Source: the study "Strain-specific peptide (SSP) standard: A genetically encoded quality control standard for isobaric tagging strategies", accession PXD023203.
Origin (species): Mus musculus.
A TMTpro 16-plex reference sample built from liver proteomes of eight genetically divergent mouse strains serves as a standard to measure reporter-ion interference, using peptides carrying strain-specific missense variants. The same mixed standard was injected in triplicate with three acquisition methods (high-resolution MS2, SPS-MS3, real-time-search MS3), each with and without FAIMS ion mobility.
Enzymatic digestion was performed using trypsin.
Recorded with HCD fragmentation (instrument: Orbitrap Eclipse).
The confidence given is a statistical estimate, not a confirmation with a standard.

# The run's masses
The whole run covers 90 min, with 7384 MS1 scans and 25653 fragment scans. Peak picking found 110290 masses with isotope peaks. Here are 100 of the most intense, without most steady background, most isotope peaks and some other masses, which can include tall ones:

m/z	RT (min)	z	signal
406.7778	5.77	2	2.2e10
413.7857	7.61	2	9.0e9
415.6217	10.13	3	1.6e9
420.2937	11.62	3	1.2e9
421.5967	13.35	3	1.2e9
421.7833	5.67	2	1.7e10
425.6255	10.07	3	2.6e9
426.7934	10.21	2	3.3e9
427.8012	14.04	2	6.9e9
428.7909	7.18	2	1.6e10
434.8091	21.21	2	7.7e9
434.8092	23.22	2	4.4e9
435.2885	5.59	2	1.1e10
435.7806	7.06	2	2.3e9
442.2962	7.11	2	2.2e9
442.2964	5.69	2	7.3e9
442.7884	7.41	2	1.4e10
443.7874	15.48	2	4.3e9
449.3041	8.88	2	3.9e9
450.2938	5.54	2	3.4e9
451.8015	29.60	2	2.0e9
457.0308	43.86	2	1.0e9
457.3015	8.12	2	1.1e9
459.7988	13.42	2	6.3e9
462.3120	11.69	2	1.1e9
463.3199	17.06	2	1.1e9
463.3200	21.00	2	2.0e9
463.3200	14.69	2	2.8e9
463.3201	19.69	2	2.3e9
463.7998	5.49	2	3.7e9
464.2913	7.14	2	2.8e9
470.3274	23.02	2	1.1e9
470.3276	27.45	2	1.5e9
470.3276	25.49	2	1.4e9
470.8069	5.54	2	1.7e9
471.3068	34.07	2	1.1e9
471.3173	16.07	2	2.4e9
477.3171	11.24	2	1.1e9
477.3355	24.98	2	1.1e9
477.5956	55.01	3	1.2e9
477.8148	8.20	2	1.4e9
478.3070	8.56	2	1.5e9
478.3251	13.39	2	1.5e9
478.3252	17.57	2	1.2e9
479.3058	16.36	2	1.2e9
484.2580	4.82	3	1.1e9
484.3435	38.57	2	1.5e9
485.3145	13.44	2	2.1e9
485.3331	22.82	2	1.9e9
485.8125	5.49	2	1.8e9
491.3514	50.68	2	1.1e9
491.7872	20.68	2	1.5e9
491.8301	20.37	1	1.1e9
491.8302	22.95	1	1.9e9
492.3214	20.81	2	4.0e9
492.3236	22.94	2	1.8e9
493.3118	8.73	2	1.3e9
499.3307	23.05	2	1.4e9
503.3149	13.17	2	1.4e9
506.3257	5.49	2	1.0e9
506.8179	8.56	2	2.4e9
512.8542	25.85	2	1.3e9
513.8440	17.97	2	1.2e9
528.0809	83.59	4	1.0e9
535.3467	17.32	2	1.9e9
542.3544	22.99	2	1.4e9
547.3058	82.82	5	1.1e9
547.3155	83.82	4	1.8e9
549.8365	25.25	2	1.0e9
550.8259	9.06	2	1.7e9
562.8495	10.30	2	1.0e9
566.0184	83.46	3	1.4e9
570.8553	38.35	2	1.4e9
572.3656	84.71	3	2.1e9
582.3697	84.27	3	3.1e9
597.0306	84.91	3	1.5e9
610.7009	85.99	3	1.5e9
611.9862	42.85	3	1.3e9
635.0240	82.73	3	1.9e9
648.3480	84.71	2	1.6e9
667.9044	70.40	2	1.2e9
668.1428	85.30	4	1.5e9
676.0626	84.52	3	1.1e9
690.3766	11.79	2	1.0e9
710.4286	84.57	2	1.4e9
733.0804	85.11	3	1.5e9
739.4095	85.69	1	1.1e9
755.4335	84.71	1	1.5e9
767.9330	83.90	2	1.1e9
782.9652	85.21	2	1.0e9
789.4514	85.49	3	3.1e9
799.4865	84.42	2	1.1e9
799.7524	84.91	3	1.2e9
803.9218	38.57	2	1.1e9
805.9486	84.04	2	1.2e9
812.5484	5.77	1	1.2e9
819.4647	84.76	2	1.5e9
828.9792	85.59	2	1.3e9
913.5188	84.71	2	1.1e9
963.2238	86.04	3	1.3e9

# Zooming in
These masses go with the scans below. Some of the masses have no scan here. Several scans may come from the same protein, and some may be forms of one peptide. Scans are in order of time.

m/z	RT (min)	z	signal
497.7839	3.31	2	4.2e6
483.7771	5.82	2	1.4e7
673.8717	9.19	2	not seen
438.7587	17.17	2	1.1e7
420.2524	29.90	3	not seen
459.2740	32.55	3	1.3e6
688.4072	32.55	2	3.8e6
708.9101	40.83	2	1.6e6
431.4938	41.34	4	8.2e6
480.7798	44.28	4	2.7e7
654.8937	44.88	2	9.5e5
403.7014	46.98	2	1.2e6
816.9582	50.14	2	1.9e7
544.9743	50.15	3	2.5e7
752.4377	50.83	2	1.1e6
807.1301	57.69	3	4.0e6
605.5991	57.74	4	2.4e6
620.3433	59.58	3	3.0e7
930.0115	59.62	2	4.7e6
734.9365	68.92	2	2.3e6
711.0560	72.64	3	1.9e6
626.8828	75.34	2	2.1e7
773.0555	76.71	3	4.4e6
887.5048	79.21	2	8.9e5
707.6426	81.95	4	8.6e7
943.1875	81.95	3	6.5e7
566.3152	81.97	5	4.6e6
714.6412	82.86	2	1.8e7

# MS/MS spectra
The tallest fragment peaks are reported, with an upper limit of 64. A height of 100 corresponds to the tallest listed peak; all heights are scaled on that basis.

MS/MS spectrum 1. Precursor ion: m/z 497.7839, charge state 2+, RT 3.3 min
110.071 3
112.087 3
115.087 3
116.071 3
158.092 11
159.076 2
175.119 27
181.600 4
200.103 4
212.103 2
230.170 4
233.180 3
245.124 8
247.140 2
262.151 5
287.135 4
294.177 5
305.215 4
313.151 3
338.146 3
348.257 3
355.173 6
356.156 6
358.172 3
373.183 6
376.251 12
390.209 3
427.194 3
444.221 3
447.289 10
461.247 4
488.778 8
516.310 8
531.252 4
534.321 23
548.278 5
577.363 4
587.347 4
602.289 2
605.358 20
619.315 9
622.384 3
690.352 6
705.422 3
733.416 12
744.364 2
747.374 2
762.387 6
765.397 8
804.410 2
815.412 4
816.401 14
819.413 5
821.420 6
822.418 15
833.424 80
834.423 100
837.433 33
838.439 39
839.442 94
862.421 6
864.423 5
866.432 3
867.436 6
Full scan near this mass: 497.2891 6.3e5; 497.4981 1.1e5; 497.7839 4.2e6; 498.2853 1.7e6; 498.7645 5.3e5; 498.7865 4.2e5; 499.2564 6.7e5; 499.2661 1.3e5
Rank 1: (tmtpro)-AASAQSR (confidence 0.99)
Protein: 3-ketoacyl-CoA thiolase A, peroxisomal (Acaa1a, Q921H8) (or a close relative)
Ion assignments: y1 +R 175.119, y2 +S 262.151, y3 +Q 390.209, y4 +A 461.247, y5 +S 548.278, y6 +A 619.315, b1 +(tmtpro)-A 376.251, b2 +A 447.289, b3 +S 534.321, b4 +A 605.358, b5 +Q 733.416, y1-NH3 158.092, y2-NH3 245.124, y3-NH3 373.183, y4-NH3 444.221, y5-NH3 531.252, y6-NH3 602.289, b3-H2O 516.310, b4-H2O 587.347, a1 348.257, a4 577.363, a5 705.422, parent-H2O++ 488.778, internal SAQ 287.135, internal ASAQ 358.172, immonium R-NH3 112.087, whole tag 305.215

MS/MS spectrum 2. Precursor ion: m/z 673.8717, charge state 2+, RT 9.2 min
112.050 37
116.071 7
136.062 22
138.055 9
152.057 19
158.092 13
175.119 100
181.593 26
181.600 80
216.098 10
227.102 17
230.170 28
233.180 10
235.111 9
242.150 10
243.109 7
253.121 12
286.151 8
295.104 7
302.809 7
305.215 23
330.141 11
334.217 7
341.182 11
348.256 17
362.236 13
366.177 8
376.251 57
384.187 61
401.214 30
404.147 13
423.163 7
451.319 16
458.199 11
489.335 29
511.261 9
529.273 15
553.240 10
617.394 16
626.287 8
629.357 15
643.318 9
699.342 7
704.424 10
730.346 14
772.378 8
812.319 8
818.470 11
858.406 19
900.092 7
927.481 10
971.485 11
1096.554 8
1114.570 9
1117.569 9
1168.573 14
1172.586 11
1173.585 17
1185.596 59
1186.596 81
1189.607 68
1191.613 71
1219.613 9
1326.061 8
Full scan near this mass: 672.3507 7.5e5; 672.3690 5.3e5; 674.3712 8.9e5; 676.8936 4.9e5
Rank 1: (tmtpro)-AIQSNQPER (confidence 0.99)
Protein: DnaJ homolog subfamily B member 12 (Dnajb12, Q9QYI4)
Ion assignments: y1 +R 175.119, y3 +PE 401.214, y4 +Q 529.273, y5 +N 643.318, y6 +S 730.346, y7 +Q 858.406, y8 +I 971.485, b1 +(tmtpro)-A 376.251, b2 +I 489.335, b3 +Q 617.394, b4 +S 704.424, b5 +N 818.470, y1-NH3 158.092, y2-H2O 286.151, y3-NH3 384.187, y4-H2O 511.261, y5-NH3 626.287, a1 348.256, internal QSN 330.141, internal QSNQ 458.199, whole tag 305.215

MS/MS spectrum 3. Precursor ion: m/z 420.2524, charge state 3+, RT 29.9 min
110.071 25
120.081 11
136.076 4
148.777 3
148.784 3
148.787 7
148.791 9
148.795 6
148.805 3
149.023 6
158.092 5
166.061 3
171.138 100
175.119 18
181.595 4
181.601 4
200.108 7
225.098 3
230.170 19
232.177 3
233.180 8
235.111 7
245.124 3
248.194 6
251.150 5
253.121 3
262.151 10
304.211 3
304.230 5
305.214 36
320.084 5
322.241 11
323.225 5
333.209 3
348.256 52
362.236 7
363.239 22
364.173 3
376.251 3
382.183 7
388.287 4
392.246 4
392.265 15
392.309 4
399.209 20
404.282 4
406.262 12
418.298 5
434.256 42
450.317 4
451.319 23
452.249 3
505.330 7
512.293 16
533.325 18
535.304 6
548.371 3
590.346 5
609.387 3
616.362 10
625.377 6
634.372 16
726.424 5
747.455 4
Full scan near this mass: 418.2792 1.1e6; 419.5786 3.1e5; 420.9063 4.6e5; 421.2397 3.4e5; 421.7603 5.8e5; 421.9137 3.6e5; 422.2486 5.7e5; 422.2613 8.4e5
Rank 1: (tmtpro)-EVTLIHSR (confidence 0.99)
Protein: Ferroptosis suppressor protein 1 (Aifm2, Q8BUE4)
Ion assignments: y1 +R 175.119, y2 +S 262.151, y3 +H 399.209, y3++ 200.108, y4 +I 512.293, y5 +L 625.377, y6 +T 726.424, b1 +(tmtpro)-E 434.256, b2 +V 533.325, b3 +T 634.372, b4 +L 747.455, y1-NH3 158.092, y2-NH3 245.124, y3-NH3 382.183, b3-H2O 616.362, a1 406.262, a2 505.330, immonium H 110.071, whole tag 305.214

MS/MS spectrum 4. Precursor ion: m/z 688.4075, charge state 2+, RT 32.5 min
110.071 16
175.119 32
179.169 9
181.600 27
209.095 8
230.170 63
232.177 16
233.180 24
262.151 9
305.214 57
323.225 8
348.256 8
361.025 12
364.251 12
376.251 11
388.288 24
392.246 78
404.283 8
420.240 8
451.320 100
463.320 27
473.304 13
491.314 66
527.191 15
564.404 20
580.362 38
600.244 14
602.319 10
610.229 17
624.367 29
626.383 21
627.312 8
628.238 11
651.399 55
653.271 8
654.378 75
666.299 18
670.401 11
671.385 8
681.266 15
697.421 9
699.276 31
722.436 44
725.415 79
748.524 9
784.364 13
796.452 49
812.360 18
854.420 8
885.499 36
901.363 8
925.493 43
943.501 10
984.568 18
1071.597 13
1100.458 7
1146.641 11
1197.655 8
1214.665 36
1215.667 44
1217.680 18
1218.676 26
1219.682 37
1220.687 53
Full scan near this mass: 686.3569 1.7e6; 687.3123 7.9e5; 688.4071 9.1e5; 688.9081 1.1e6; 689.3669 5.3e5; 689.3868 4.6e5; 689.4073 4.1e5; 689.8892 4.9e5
Rank 1: (tmtpro)-SVYAAEK(tmtpro) (confidence 0.99)
Protein: Cysteine and glycine-rich protein 3 (Csrp3, P50462) (or a close relative)
Ion assignments: y1 +K(tmtpro) 451.320, y2 +E 580.362, y3 +A 651.399, y4 +A 722.436, y5 +Y 885.499, y6 +V 984.568, b1 +(tmtpro)-S 392.246, b2 +V 491.314, b3 +Y 654.378, b4 +A 725.415, b5 +A 796.452, b6 +E 925.493, b2-H2O 473.304, a1 364.251, a2 463.320, a3 626.383, a4 697.421, whole tag 305.214

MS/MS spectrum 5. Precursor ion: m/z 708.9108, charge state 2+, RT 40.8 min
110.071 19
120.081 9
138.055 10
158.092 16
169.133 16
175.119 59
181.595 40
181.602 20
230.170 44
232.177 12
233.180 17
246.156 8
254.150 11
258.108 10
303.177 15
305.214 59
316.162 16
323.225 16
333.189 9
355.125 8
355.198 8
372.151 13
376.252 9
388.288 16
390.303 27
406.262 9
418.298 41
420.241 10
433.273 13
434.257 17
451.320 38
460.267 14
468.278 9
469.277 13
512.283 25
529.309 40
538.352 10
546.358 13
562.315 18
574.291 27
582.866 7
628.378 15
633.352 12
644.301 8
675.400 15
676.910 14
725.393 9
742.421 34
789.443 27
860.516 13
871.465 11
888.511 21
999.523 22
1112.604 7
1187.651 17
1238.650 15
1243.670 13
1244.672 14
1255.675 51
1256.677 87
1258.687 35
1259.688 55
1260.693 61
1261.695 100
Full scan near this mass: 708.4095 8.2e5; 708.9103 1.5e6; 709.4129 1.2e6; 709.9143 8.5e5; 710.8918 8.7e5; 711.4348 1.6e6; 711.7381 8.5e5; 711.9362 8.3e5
Rank 1: (tmtpro)-IQENVPVGTR (confidence 0.99)
Protein: Desmocollin-2 (Dsc2, P55292)
Ion assignments: y1 +R 175.119, y3 +GT 333.189, y5 +PV 529.309, y6 +V 628.378, y7 +N 742.421, y8 +E 871.465, y9 +Q 999.523, b1 +(tmtpro)-I 418.298, b2 +Q 546.358, b3 +E 675.400, b4 +N 789.443, b5 +V 888.511, y1-NH3 158.092, y3-NH3 316.162, y5-NH3 512.283, y7-NH3 725.393, a1 390.303, a5 860.516, internal PVG 254.150, internal PVGT 355.198, internal QEN 372.151, whole tag 305.214

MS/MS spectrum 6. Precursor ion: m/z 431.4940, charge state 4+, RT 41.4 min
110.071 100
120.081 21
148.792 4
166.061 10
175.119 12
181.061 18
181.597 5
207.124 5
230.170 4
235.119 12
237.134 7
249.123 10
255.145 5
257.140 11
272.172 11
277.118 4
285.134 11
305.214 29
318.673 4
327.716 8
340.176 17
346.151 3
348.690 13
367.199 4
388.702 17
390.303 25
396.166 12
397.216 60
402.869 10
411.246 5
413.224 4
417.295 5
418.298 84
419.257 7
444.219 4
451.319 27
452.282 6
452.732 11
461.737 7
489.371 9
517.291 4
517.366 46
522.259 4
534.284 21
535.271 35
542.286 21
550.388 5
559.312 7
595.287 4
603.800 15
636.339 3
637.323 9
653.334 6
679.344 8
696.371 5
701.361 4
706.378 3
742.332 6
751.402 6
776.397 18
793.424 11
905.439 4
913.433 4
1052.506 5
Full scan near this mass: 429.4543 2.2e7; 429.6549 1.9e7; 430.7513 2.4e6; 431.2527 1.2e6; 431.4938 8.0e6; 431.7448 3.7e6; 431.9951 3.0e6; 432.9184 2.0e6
Rank 1: (tmtpro)-LVHFEPHMRPR (confidence 0.99)
Protein: Mitochondrial amidoxime-reducing component 1 (Mtarc1, Q9CW42)
Ion assignments: y1 +R 175.119, y2 +P 272.172, y4 +MR 559.312, y5 +H 696.371, y5++ 348.690, y6 +P 793.424, y6++ 397.216, y7++ +E 461.737, y8++ +F 535.271, y9++ +H 603.800, y9+++ 402.869, y10++ +V 653.334, b1 +(tmtpro)-L 418.298, b2 +V 517.366, b3++ +H 327.716, y2-NH3 255.145, y3-NH3 411.246, y4-NH3 542.286, y5-NH3 679.344, y5-NH3++ 340.176, y6-NH3 776.397, y6-NH3++ 388.702, y7-NH3 905.439, y7-H2O++ 452.732, y8-NH3 1052.506, y9-NH3++ 595.287, a1 390.303, a2 489.371, internal PH-CO 207.124, internal PH 235.119, internal VH 237.134, internal FE-CO 249.123, internal HF-CO 257.140, internal FE 277.118, internal HF 285.134, internal PHMR 522.259, immonium H 110.071, immonium F 120.081, whole tag 305.214

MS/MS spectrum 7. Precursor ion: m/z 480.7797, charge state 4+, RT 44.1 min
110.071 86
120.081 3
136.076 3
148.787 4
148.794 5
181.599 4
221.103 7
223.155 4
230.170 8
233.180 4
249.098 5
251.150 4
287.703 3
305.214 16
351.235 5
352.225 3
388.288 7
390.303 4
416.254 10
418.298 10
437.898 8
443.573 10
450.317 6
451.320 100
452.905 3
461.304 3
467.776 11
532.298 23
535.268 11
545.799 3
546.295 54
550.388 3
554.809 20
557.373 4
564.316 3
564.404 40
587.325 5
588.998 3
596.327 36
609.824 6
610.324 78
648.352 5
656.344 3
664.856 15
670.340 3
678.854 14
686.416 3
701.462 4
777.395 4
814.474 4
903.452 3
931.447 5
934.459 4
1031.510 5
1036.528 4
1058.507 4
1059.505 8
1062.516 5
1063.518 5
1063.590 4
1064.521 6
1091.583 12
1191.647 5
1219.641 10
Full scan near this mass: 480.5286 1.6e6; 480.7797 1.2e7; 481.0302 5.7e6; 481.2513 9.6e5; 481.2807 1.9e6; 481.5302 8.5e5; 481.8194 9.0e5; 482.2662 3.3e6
Rank 1: (tmtpro)-LREQMEQHLK(tmtpro) (confidence 0.99)
Protein: Medium-chain acyl-CoA ligase ACSF2, mitochondrial (Acsf2, Q8VCW8)
Ion assignments: y1 +K(tmtpro) 451.320, y2 +L 564.404, y3 +H 701.462, y3++ 351.235, b1 +(tmtpro)-L 418.298, b2++ +R 287.703, b3++ +E 352.225, b4++ +Q 416.254, b6 +ME 1091.583, b6++ 546.295, b7 +Q 1219.641, b7++ 610.324, b8++ +H 678.854, b8+++ 452.905, y8-H2O++ 664.856, b2-NH3 557.373, b3-NH3 686.416, b4-NH3 814.474, b8-NH3++ 670.340, a1 390.303, a6 1063.590, a7 1191.647, internal HL-CO 223.155, internal HL 251.150, immonium H 110.071, whole tag 305.214

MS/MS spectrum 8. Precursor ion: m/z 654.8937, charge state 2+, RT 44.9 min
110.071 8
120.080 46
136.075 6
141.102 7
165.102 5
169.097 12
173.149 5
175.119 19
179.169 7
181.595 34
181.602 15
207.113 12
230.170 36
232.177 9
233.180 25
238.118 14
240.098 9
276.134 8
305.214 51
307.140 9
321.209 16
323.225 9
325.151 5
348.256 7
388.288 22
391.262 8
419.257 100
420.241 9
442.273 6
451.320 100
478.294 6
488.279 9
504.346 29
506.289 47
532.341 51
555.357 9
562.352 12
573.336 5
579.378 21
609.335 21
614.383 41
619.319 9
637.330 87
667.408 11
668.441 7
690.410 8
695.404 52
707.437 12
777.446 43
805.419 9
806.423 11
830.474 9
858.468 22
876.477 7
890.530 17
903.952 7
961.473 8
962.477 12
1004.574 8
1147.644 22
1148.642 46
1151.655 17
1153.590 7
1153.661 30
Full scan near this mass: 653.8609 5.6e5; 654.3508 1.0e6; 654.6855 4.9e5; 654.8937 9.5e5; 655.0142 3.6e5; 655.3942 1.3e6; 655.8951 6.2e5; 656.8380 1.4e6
Rank 1: unknown

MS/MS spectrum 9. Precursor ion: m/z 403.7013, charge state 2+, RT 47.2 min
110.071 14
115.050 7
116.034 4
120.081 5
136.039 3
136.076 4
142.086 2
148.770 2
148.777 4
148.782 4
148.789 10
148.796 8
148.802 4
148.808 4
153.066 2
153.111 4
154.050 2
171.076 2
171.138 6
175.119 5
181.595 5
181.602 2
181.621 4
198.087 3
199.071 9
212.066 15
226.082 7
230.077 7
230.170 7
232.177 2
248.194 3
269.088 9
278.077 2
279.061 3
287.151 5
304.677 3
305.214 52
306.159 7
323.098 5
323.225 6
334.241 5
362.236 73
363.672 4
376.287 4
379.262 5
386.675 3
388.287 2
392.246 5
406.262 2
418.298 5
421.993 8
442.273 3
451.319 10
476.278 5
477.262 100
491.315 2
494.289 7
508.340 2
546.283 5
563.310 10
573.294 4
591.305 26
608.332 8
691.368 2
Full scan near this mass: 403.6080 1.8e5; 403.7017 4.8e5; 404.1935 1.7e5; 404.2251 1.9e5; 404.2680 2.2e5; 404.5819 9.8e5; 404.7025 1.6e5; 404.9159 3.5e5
Rank 1: unassigned

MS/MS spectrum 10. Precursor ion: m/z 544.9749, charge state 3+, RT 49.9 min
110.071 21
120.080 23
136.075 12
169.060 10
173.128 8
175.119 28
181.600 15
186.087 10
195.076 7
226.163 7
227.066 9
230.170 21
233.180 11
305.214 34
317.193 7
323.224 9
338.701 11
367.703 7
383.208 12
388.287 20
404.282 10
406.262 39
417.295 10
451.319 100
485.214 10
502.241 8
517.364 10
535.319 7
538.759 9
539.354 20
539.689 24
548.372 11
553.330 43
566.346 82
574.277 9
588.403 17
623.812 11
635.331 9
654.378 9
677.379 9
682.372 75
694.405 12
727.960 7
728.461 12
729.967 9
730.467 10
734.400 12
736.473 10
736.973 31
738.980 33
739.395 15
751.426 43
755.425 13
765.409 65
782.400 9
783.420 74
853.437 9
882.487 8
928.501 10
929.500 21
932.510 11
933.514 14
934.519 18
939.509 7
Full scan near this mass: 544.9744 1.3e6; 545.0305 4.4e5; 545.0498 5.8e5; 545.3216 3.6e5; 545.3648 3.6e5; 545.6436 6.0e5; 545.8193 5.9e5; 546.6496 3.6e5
Rank 1: (tmtpro)-TFETVGQDK(tmtpro) (confidence 0.99)
Protein: Medium-chain acyl-CoA ligase ACSF2, mitochondrial (Acsf2, Q8VCW8)
Ion assignments: y1 +K(tmtpro) 451.319, y1++ 226.163, y2 +D 566.346, y3 +Q 694.405, y4 +G 751.426, b1 +(tmtpro)-T 406.262, b2 +F 553.330, b3 +E 682.372, b4 +T 783.420, b5 +V 882.487, b6 +G 939.509, y3-NH3 677.379, y3-H2O++ 338.701, y4-NH3 734.400, y4-NH3++ 367.703, y6-NH3 934.519, b2-H2O 535.319, b4-H2O 765.409, a3 654.378, a4 755.425, internal GQ 186.087, immonium F 120.080, whole tag 305.214

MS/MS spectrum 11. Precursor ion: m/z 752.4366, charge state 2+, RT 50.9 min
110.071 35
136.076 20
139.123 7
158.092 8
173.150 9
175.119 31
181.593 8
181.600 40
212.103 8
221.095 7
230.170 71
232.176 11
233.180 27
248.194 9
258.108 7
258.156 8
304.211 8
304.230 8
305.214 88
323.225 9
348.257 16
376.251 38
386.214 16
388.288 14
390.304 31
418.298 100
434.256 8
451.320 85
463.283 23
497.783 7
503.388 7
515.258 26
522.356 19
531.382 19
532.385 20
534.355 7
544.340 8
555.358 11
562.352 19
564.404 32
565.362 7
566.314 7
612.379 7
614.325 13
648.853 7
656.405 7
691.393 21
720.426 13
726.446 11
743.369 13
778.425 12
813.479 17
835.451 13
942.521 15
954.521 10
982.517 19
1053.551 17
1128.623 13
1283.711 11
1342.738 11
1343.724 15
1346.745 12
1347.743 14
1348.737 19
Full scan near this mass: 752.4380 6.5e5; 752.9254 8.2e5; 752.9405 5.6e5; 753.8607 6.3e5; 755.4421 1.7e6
Rank 1: (tmtpro)-ASVESGFAK(tmtpro) (confidence 0.99)
Protein: Ferroptosis suppressor protein 1 (Aifm2, Q8BUE4)
Ion assignments: y1 +K(tmtpro) 451.320, y2 +A 522.356, y4 +GF 726.446, y5 +S 813.479, y6 +E 942.521, y8 +SV 1128.623, b1 +(tmtpro)-A 376.251, b2 +S 463.283, b3 +V 562.352, b4 +E 691.393, b5 +S 778.425, b6 +G 835.451, b7 +F 982.517, b8 +A 1053.551, b3-H2O 544.340, a1 348.257, a3 534.355, a7 954.521, whole tag 305.214

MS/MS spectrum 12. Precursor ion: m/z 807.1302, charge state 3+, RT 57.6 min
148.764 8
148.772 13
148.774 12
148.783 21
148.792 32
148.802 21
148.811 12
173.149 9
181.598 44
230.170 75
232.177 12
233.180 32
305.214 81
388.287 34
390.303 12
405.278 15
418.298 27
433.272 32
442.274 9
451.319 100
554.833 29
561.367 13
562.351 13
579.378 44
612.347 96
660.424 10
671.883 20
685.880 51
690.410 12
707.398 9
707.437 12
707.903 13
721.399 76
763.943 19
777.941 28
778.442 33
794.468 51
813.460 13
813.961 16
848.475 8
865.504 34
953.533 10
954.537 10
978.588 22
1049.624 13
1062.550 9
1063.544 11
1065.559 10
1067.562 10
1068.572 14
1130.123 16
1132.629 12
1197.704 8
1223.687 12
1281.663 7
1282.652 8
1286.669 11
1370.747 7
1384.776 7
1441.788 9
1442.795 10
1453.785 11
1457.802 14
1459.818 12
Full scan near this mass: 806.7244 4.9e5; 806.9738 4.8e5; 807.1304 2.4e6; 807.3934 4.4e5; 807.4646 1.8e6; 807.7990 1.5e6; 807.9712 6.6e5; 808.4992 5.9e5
Rank 1: (tmtpro)-QK(tmtpro)QDDFALASQQK(tmtpro) (confidence 0.99)
Protein: 3-ketoacyl-CoA thiolase A, peroxisomal (Acaa1a, Q921H8)
Ion assignments: y1 +K(tmtpro) 451.319, y2 +Q 579.378, y3 +Q 707.437, y4 +S 794.468, y5 +A 865.504, y6 +L 978.588, y7 +A 1049.624, b1 +(tmtpro)-Q 433.272, b4++ +K(tmtpro)QD 554.833, b5 +D 1223.687, b5++ 612.347, b6 +F 1370.747, b6++ 685.880, b7 +A 1441.788, b7++ 721.399, b8++ +L 777.941, b9++ +A 813.460, y2-H2O 561.367, y2-NH3 562.351, y3-NH3 690.410, y5-NH3 848.475, a1 405.278, whole tag 305.214, b8++ isotope 778.442, b9++ isotope 813.961, b7 isotope 1442.795

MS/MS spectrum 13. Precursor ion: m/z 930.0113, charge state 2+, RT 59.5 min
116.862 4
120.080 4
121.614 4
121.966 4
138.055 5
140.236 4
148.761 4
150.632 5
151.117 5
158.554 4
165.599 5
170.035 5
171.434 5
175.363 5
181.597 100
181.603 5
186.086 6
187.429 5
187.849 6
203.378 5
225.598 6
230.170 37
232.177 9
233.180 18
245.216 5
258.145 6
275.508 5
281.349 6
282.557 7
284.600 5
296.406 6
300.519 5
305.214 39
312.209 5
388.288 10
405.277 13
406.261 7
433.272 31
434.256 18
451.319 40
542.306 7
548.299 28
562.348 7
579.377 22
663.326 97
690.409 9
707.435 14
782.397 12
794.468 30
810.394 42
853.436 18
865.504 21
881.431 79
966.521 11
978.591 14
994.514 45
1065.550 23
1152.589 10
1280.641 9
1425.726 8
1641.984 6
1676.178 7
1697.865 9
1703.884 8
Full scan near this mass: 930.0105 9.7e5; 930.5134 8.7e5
Compared with scan 12, the neutral mass is about 560.36 Da lighter. Shared peaks include scan 12's b1, y1, y2, y3, y4, y5 and y6. Shifted by that mass: that scan's b5 to 663.326 (b3 here), b6 to 810.394 (b4 here), b7 to 881.431 (b5 here).
Rank 1: (tmtpro)-QDDFALASQQK(tmtpro) (confidence 0.99)
Protein: 3-ketoacyl-CoA thiolase A, peroxisomal (Acaa1a, Q921H8)
Ion assignments: y1 +K(tmtpro) 451.319, y2 +Q 579.377, y3 +Q 707.435, y4 +S 794.468, y5 +A 865.504, y6 +L 978.591, b1 +(tmtpro)-Q 433.272, b2 +D 548.299, b3 +D 663.326, b4 +F 810.394, b5 +A 881.431, b6 +L 994.514, b7 +A 1065.550, b8 +S 1152.589, b9 +Q 1280.641, y2-NH3 562.348, y3-NH3 690.409, a1 405.277, a4 782.397, a5 853.436, a6 966.521, immonium F 120.080, whole tag 305.214

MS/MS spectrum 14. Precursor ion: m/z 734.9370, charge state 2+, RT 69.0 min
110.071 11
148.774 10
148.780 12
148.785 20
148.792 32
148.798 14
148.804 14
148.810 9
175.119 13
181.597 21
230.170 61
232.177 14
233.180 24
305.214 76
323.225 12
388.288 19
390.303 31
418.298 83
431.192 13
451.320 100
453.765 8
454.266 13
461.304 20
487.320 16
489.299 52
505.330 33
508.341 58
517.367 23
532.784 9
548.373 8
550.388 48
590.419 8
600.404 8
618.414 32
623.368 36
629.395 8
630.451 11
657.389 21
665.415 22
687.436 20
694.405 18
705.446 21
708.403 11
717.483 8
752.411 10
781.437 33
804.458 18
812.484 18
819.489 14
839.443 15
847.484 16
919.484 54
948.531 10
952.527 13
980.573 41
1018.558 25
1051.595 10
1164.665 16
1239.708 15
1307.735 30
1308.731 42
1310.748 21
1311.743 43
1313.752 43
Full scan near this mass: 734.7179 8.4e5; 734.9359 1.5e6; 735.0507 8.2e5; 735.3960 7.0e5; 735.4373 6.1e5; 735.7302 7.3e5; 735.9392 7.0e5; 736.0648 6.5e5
Rank 1: (tmtpro)-PSPAFDVK(tmtpro) (confidence 0.98)
Protein: Acyl-coenzyme A synthetase ACSM3, mitochondrial (Acsm3, Q3UNX5)
Ion assignments: y1 +K(tmtpro) 451.320, y2 +V 550.388, y3 +D 665.415, y4 +F 812.484, y6 +PA 980.573, b2 +(tmtpro)-PS 489.299, b4 +PA 657.389, b5 +F 804.458, b6 +D 919.484, b7 +V 1018.558, a2 461.304, a4 629.395, internal PAFD 431.192, whole tag 305.214

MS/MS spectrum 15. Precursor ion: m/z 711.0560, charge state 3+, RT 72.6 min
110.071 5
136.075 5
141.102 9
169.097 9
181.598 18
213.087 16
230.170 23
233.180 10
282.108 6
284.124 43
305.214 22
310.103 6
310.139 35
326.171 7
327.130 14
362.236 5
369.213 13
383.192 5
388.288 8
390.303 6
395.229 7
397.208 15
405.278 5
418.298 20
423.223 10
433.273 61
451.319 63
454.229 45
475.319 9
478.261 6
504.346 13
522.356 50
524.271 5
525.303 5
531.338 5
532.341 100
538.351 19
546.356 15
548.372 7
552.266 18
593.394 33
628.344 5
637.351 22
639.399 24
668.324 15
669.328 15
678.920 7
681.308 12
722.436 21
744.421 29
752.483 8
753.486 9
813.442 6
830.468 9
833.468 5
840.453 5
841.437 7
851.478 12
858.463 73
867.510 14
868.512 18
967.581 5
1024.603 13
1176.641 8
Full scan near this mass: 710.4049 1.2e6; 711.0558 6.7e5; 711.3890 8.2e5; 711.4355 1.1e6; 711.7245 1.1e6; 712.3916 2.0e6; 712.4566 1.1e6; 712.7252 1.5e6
Rank 1: (tmtpro)-QVPDNPPDLEEAAK(tmtpro) (confidence 0.99)
Protein: Isoform IIB2 of Low affinity immunoglobulin gamma Fc region receptor II (Fcgr2, P08101-2)
Ion assignments: y1 +K(tmtpro) 451.319, y2 +A 522.356, y3 +A 593.394, y4 +E 722.436, y5 +E 851.478, y8 +PDL 1176.641, y9++ +P 637.351, b1 +(tmtpro)-Q 433.273, b2 +V 532.341, b4 +PD 744.421, b5 +N 858.463, y5-H2O 833.468, y9-H2O++ 628.344, b5-H2O 840.453, b5-NH3 841.437, a1 405.278, a2 504.346, a5 830.468, internal PD 213.087, internal PPD 310.139, internal PDL 326.171, internal PDN 327.130, internal PPDL 423.223, internal PPDLE 552.266, internal PPDLEE 681.308, whole tag 305.214

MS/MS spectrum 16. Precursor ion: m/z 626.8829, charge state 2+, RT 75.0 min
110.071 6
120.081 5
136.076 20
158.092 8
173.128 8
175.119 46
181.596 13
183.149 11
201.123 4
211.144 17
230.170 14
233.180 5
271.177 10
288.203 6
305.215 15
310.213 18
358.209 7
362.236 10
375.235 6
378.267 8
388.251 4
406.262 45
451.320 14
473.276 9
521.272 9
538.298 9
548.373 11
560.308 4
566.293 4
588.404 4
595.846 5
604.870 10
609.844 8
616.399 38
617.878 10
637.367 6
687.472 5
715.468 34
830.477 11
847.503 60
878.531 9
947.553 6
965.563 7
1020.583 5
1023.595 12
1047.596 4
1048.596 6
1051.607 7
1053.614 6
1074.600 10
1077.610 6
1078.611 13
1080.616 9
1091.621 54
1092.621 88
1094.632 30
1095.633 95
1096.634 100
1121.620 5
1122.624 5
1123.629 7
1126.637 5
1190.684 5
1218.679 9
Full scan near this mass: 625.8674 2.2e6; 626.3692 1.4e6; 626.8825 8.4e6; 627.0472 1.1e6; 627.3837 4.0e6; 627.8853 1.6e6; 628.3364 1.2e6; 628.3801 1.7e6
Rank 1: (tmtpro)-TPLVYSLR (confidence 0.99)
Protein: UDP-glucuronosyltransferase (Ugt2b1, Q8R084)
Ion assignments: y1 +R 175.119, y2 +L 288.203, y3 +S 375.235, y4 +Y 538.298, y5 +V 637.367, y7 +PL 847.503, b1 +(tmtpro)-T 406.262, b3 +PL 616.399, b4 +V 715.468, b5 +Y 878.531, b6 +S 965.563, y1-NH3 158.092, y2-NH3 271.177, y3-NH3 358.209, y4-NH3 521.272, y7-NH3 830.477, b6-H2O 947.553, a1 378.267, a3 588.404, a4 687.472, parent-H2O++ 617.878, internal PLV 310.213, internal PLVY 473.276, internal PLVYS 560.308, immonium Y 136.076, whole tag 305.215

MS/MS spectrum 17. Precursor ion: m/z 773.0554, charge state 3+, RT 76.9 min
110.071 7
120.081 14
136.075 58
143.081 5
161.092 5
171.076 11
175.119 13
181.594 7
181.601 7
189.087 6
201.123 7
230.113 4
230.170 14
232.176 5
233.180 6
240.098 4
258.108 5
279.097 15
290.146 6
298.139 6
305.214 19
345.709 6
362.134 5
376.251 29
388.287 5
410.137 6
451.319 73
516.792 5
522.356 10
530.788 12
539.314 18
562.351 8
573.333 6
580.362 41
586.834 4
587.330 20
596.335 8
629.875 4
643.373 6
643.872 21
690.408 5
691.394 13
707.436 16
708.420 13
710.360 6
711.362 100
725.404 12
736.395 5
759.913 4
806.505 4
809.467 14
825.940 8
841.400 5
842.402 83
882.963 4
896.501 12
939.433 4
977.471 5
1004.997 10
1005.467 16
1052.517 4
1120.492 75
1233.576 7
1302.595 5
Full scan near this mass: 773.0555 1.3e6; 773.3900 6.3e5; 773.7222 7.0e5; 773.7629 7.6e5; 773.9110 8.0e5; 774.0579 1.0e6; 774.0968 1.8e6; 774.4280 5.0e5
Rank 1: (tmtpro)-AYGDMYDLSTSTQEK(tmtpro) (confidence 0.99)
Protein: Regulator of microtubule dynamics protein 2 (Rmdn2, Q8BSE0)
Ion assignments: y1 +K(tmtpro) 451.319, y2 +E 580.362, y3 +Q 708.420, y4 +T 809.467, y5 +S 896.501, b1 +(tmtpro)-A 376.251, b2 +Y 539.314, b3 +G 596.335, b4 +D 711.362, b5 +M 842.402, b6 +Y 1005.467, b7 +D 1120.492, b8 +L 1233.576, y2-H2O 562.351, y3-H2O 690.408, y3-NH3 691.394, y3-H2O++ 345.709, b9-H2O 1302.595, a6 977.471, internal ST-CO 161.092, internal ST-H2O 171.076, internal ST 189.087, internal LS 201.123, internal TQ 230.113, internal QE-H2O 240.098, internal QE 258.108, internal YD 279.097, internal DMY 410.137, immonium Y 136.075, whole tag 305.214

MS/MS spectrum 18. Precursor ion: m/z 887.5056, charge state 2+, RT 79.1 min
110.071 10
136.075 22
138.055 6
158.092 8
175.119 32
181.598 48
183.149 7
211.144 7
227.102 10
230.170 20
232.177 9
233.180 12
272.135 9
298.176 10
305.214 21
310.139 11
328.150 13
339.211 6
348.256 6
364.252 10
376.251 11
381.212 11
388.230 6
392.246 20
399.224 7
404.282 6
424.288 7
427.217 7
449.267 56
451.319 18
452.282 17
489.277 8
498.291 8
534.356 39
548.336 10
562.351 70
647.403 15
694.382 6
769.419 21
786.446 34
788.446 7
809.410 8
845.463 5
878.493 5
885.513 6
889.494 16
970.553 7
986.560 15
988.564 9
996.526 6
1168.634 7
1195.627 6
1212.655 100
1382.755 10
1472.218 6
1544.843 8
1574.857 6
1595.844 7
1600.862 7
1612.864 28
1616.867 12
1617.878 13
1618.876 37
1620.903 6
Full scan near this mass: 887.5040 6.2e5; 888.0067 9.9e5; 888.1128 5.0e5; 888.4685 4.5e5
Rank 1: (tmtpro)-SGIPETVPLSTVNR (confidence 0.99)
Protein: 3-ketoacyl-CoA thiolase A, peroxisomal (Acaa1a, Q921H8) (or a close relative)
Ion assignments: y1 +R 175.119, y3 +VN 388.230, y4 +T 489.277, y7 +PLS 786.446, y8 +V 885.513, y9 +T 986.560, y11 +PE 1212.655, y13 +GI 1382.755, b1 +(tmtpro)-S 392.246, b2 +G 449.267, b3 +I 562.351, b5 +PE 788.446, b6 +T 889.494, b7 +V 988.564, y1-NH3 158.092, y2-NH3 272.135, y7-NH3 769.419, y11-NH3 1195.627, b7-H2O 970.553, a1 364.252, a3 534.356, parent-H2O++ 878.493, internal IP-CO 183.149, internal IP 211.144, internal PE 227.102, internal TVP 298.176, internal PET-H2O 310.139, internal PET 328.150, internal PLST 399.224, internal PETV 427.217, internal PLSTV 498.291, whole tag 305.214

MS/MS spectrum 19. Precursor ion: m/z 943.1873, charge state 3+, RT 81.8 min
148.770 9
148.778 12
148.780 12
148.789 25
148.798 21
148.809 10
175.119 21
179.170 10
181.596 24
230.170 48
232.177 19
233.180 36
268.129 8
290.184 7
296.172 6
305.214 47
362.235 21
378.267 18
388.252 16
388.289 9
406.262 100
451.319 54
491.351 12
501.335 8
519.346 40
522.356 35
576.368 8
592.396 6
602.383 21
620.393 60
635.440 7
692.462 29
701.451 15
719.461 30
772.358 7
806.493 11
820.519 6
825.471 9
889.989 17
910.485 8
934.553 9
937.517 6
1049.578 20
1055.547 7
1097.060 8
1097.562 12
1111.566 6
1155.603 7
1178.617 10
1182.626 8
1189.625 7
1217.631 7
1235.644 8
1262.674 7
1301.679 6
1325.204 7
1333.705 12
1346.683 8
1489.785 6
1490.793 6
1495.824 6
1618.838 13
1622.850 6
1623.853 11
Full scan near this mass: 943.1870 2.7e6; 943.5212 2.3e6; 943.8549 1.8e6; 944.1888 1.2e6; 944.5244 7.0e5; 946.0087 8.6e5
Rank 1: (tmtpro)-TITVSQDEGVRPSTTMQGLAK(tmtpro) (confidence 0.99)
Protein: 3-ketoacyl-CoA thiolase A, peroxisomal (Acaa1a, Q921H8) (or a close relative)
Ion assignments: y1 +K(tmtpro) 451.319, y2 +A 522.356, y3 +L 635.440, y4 +G 692.462, y5 +Q 820.519, y13++ 825.471, y14++ +E 889.989, b1 +(tmtpro)-T 406.262, b2 +I 519.346, b3 +T 620.393, b4 +V 719.461, b5 +S 806.493, b6 +Q 934.553, b7 +D 1049.578, b8 +E 1178.617, b9 +G 1235.644, b18++ 1097.060, b2-H2O 501.335, b3-H2O 602.383, b4-H2O 701.451, b9-H2O 1217.631, a1 378.267, a2 491.351, a3 592.396, parent-NH3+++ 937.517, whole tag 305.214, b18++ isotope 1097.562

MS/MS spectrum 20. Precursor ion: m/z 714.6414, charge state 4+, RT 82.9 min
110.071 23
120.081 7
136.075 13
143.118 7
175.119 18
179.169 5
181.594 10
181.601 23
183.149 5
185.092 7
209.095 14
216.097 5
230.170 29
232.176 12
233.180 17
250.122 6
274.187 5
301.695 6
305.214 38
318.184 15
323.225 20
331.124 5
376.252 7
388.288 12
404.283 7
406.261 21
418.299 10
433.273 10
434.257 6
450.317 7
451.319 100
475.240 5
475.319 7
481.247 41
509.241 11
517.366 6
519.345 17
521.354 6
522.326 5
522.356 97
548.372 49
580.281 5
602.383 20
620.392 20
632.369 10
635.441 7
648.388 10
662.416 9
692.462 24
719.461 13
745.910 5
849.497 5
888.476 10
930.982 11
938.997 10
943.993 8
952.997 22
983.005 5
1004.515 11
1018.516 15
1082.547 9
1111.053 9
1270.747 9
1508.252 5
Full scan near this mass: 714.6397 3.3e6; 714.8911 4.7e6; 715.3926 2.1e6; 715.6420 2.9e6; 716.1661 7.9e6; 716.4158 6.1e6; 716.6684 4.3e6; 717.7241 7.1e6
Against scan 19, this peptide measures about 28.00 Da heavier. The peaks in common include that scan's b1, b2, b3, b4, y1, y2, y3 and y4. Moved by the same mass, divided by the ion's charge: scan 19's b18++ to 1111.053.
Rank 1: (tmtpro)-TITVSQDEGVRPSTT(fo)MQGLAK(tmtpro) (confidence 0.65) or (tmtpro)-TITVSQDEGVRPS(fo)TTMQGLAK(tmtpro) (confidence 0.10) or (tmtpro)-TITVSQDEGVRPST(fo)TMQGLAK(tmtpro) (confidence 0.10)
Protein: 3-ketoacyl-CoA thiolase A, peroxisomal (Acaa1a, Q921H8) (or a close relative)
Ion assignments (top candidate): y1 +K(tmtpro) 451.319, y2 +A 522.356, y3 +L 635.441, y4 +G 692.462, b1 +(tmtpro)-T 406.261, b2 +I 519.345, b3 +T 620.392, b4 +V 719.461, b11++ 745.910, b14++ +PST 888.476, b15++ +T(fo) 952.997, b16++ +M 1018.516, b17++ +Q 1082.547, b18++ +G 1111.053, b3-H2O 602.383, b15-H2O++ 943.993, internal PS 185.092, internal SQ 216.097, internal SQD 331.124, whole tag 305.214

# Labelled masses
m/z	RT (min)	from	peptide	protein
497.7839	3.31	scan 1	(tmtpro)-AASAQSR	Acaa1a (or a close relative)
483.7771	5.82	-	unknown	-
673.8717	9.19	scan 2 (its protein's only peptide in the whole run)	(tmtpro)-AIQSNQPER	Dnajb12 (rests on one peptide)
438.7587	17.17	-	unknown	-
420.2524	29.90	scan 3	(tmtpro)-EVTLIHSR	Aifm2
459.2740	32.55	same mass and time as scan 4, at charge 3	(tmtpro)-SVYAAEK(tmtpro)	Csrp3 (or a close relative)
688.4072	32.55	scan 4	(tmtpro)-SVYAAEK(tmtpro)	Csrp3 (or a close relative)
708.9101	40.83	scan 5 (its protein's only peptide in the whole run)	(tmtpro)-IQENVPVGTR	Dsc2 (rests on one peptide)
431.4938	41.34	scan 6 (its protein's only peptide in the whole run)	(tmtpro)-LVHFEPHMRPR	Mtarc1 (rests on one peptide)
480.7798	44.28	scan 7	(tmtpro)-LREQMEQHLK(tmtpro)	Acsf2
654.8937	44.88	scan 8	unknown	-
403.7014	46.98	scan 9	unknown	-
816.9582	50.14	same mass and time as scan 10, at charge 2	(tmtpro)-TFETVGQDK(tmtpro)	Acsf2
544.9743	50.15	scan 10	(tmtpro)-TFETVGQDK(tmtpro)	Acsf2
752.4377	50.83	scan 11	(tmtpro)-ASVESGFAK(tmtpro)	Aifm2
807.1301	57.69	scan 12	(tmtpro)-QK(tmtpro)QDDFALASQQK(tmtpro)	Acaa1a
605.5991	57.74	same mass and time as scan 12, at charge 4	(tmtpro)-QK(tmtpro)QDDFALASQQK(tmtpro)	Acaa1a
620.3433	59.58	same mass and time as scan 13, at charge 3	(tmtpro)-QDDFALASQQK(tmtpro)	Acaa1a
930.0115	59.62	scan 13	(tmtpro)-QDDFALASQQK(tmtpro)	Acaa1a
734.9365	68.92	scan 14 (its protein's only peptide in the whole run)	(tmtpro)-PSPAFDVK(tmtpro)	Acsm3 (rests on one peptide)
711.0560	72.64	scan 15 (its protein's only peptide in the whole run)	(tmtpro)-QVPDNPPDLEEAAK(tmtpro)	Fcgr2 (rests on one peptide)
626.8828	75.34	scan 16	(tmtpro)-TPLVYSLR	Ugt2b1
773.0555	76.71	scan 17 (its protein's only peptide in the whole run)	(tmtpro)-AYGDMYDLSTSTQEK(tmtpro)	Rmdn2 (rests on one peptide)
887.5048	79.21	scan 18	(tmtpro)-SGIPETVPLSTVNR	Acaa1a (or a close relative)
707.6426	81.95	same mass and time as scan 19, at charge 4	(tmtpro)-TITVSQDEGVRPSTTMQGLAK(tmtpro)	Acaa1a (or a close relative)
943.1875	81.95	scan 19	(tmtpro)-TITVSQDEGVRPSTTMQGLAK(tmtpro)	Acaa1a (or a close relative)
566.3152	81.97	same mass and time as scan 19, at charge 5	(tmtpro)-TITVSQDEGVRPSTTMQGLAK(tmtpro)	Acaa1a (or a close relative)
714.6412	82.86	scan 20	(tmtpro)-TITVSQDEGVRPSTT(fo)MQGLAK(tmtpro) (site uncertain)	Acaa1a (or a close relative)

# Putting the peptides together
- Scans 1, 12, 13, 18, 19 and 20: 5 peptides of 3-ketoacyl-CoA thiolase A, peroxisomal (Acaa1a, Q921H8). These scans cover residues 108-121, 197-216 and 239-259 of its 424 residues. 3 of the peptides could also come from a close relative.
- Scans 3 and 11: 2 peptides of Ferroptosis suppressor protein 1 (Aifm2, Q8BUE4). These scans cover residues 55-63 and 169-176 of its 373 residues.
- Scans 7 and 10: 2 peptides of Medium-chain acyl-CoA ligase ACSF2, mitochondrial (Acsf2, Q8VCW8). These scans cover residues 479-487 and 605-614 of its 615 residues.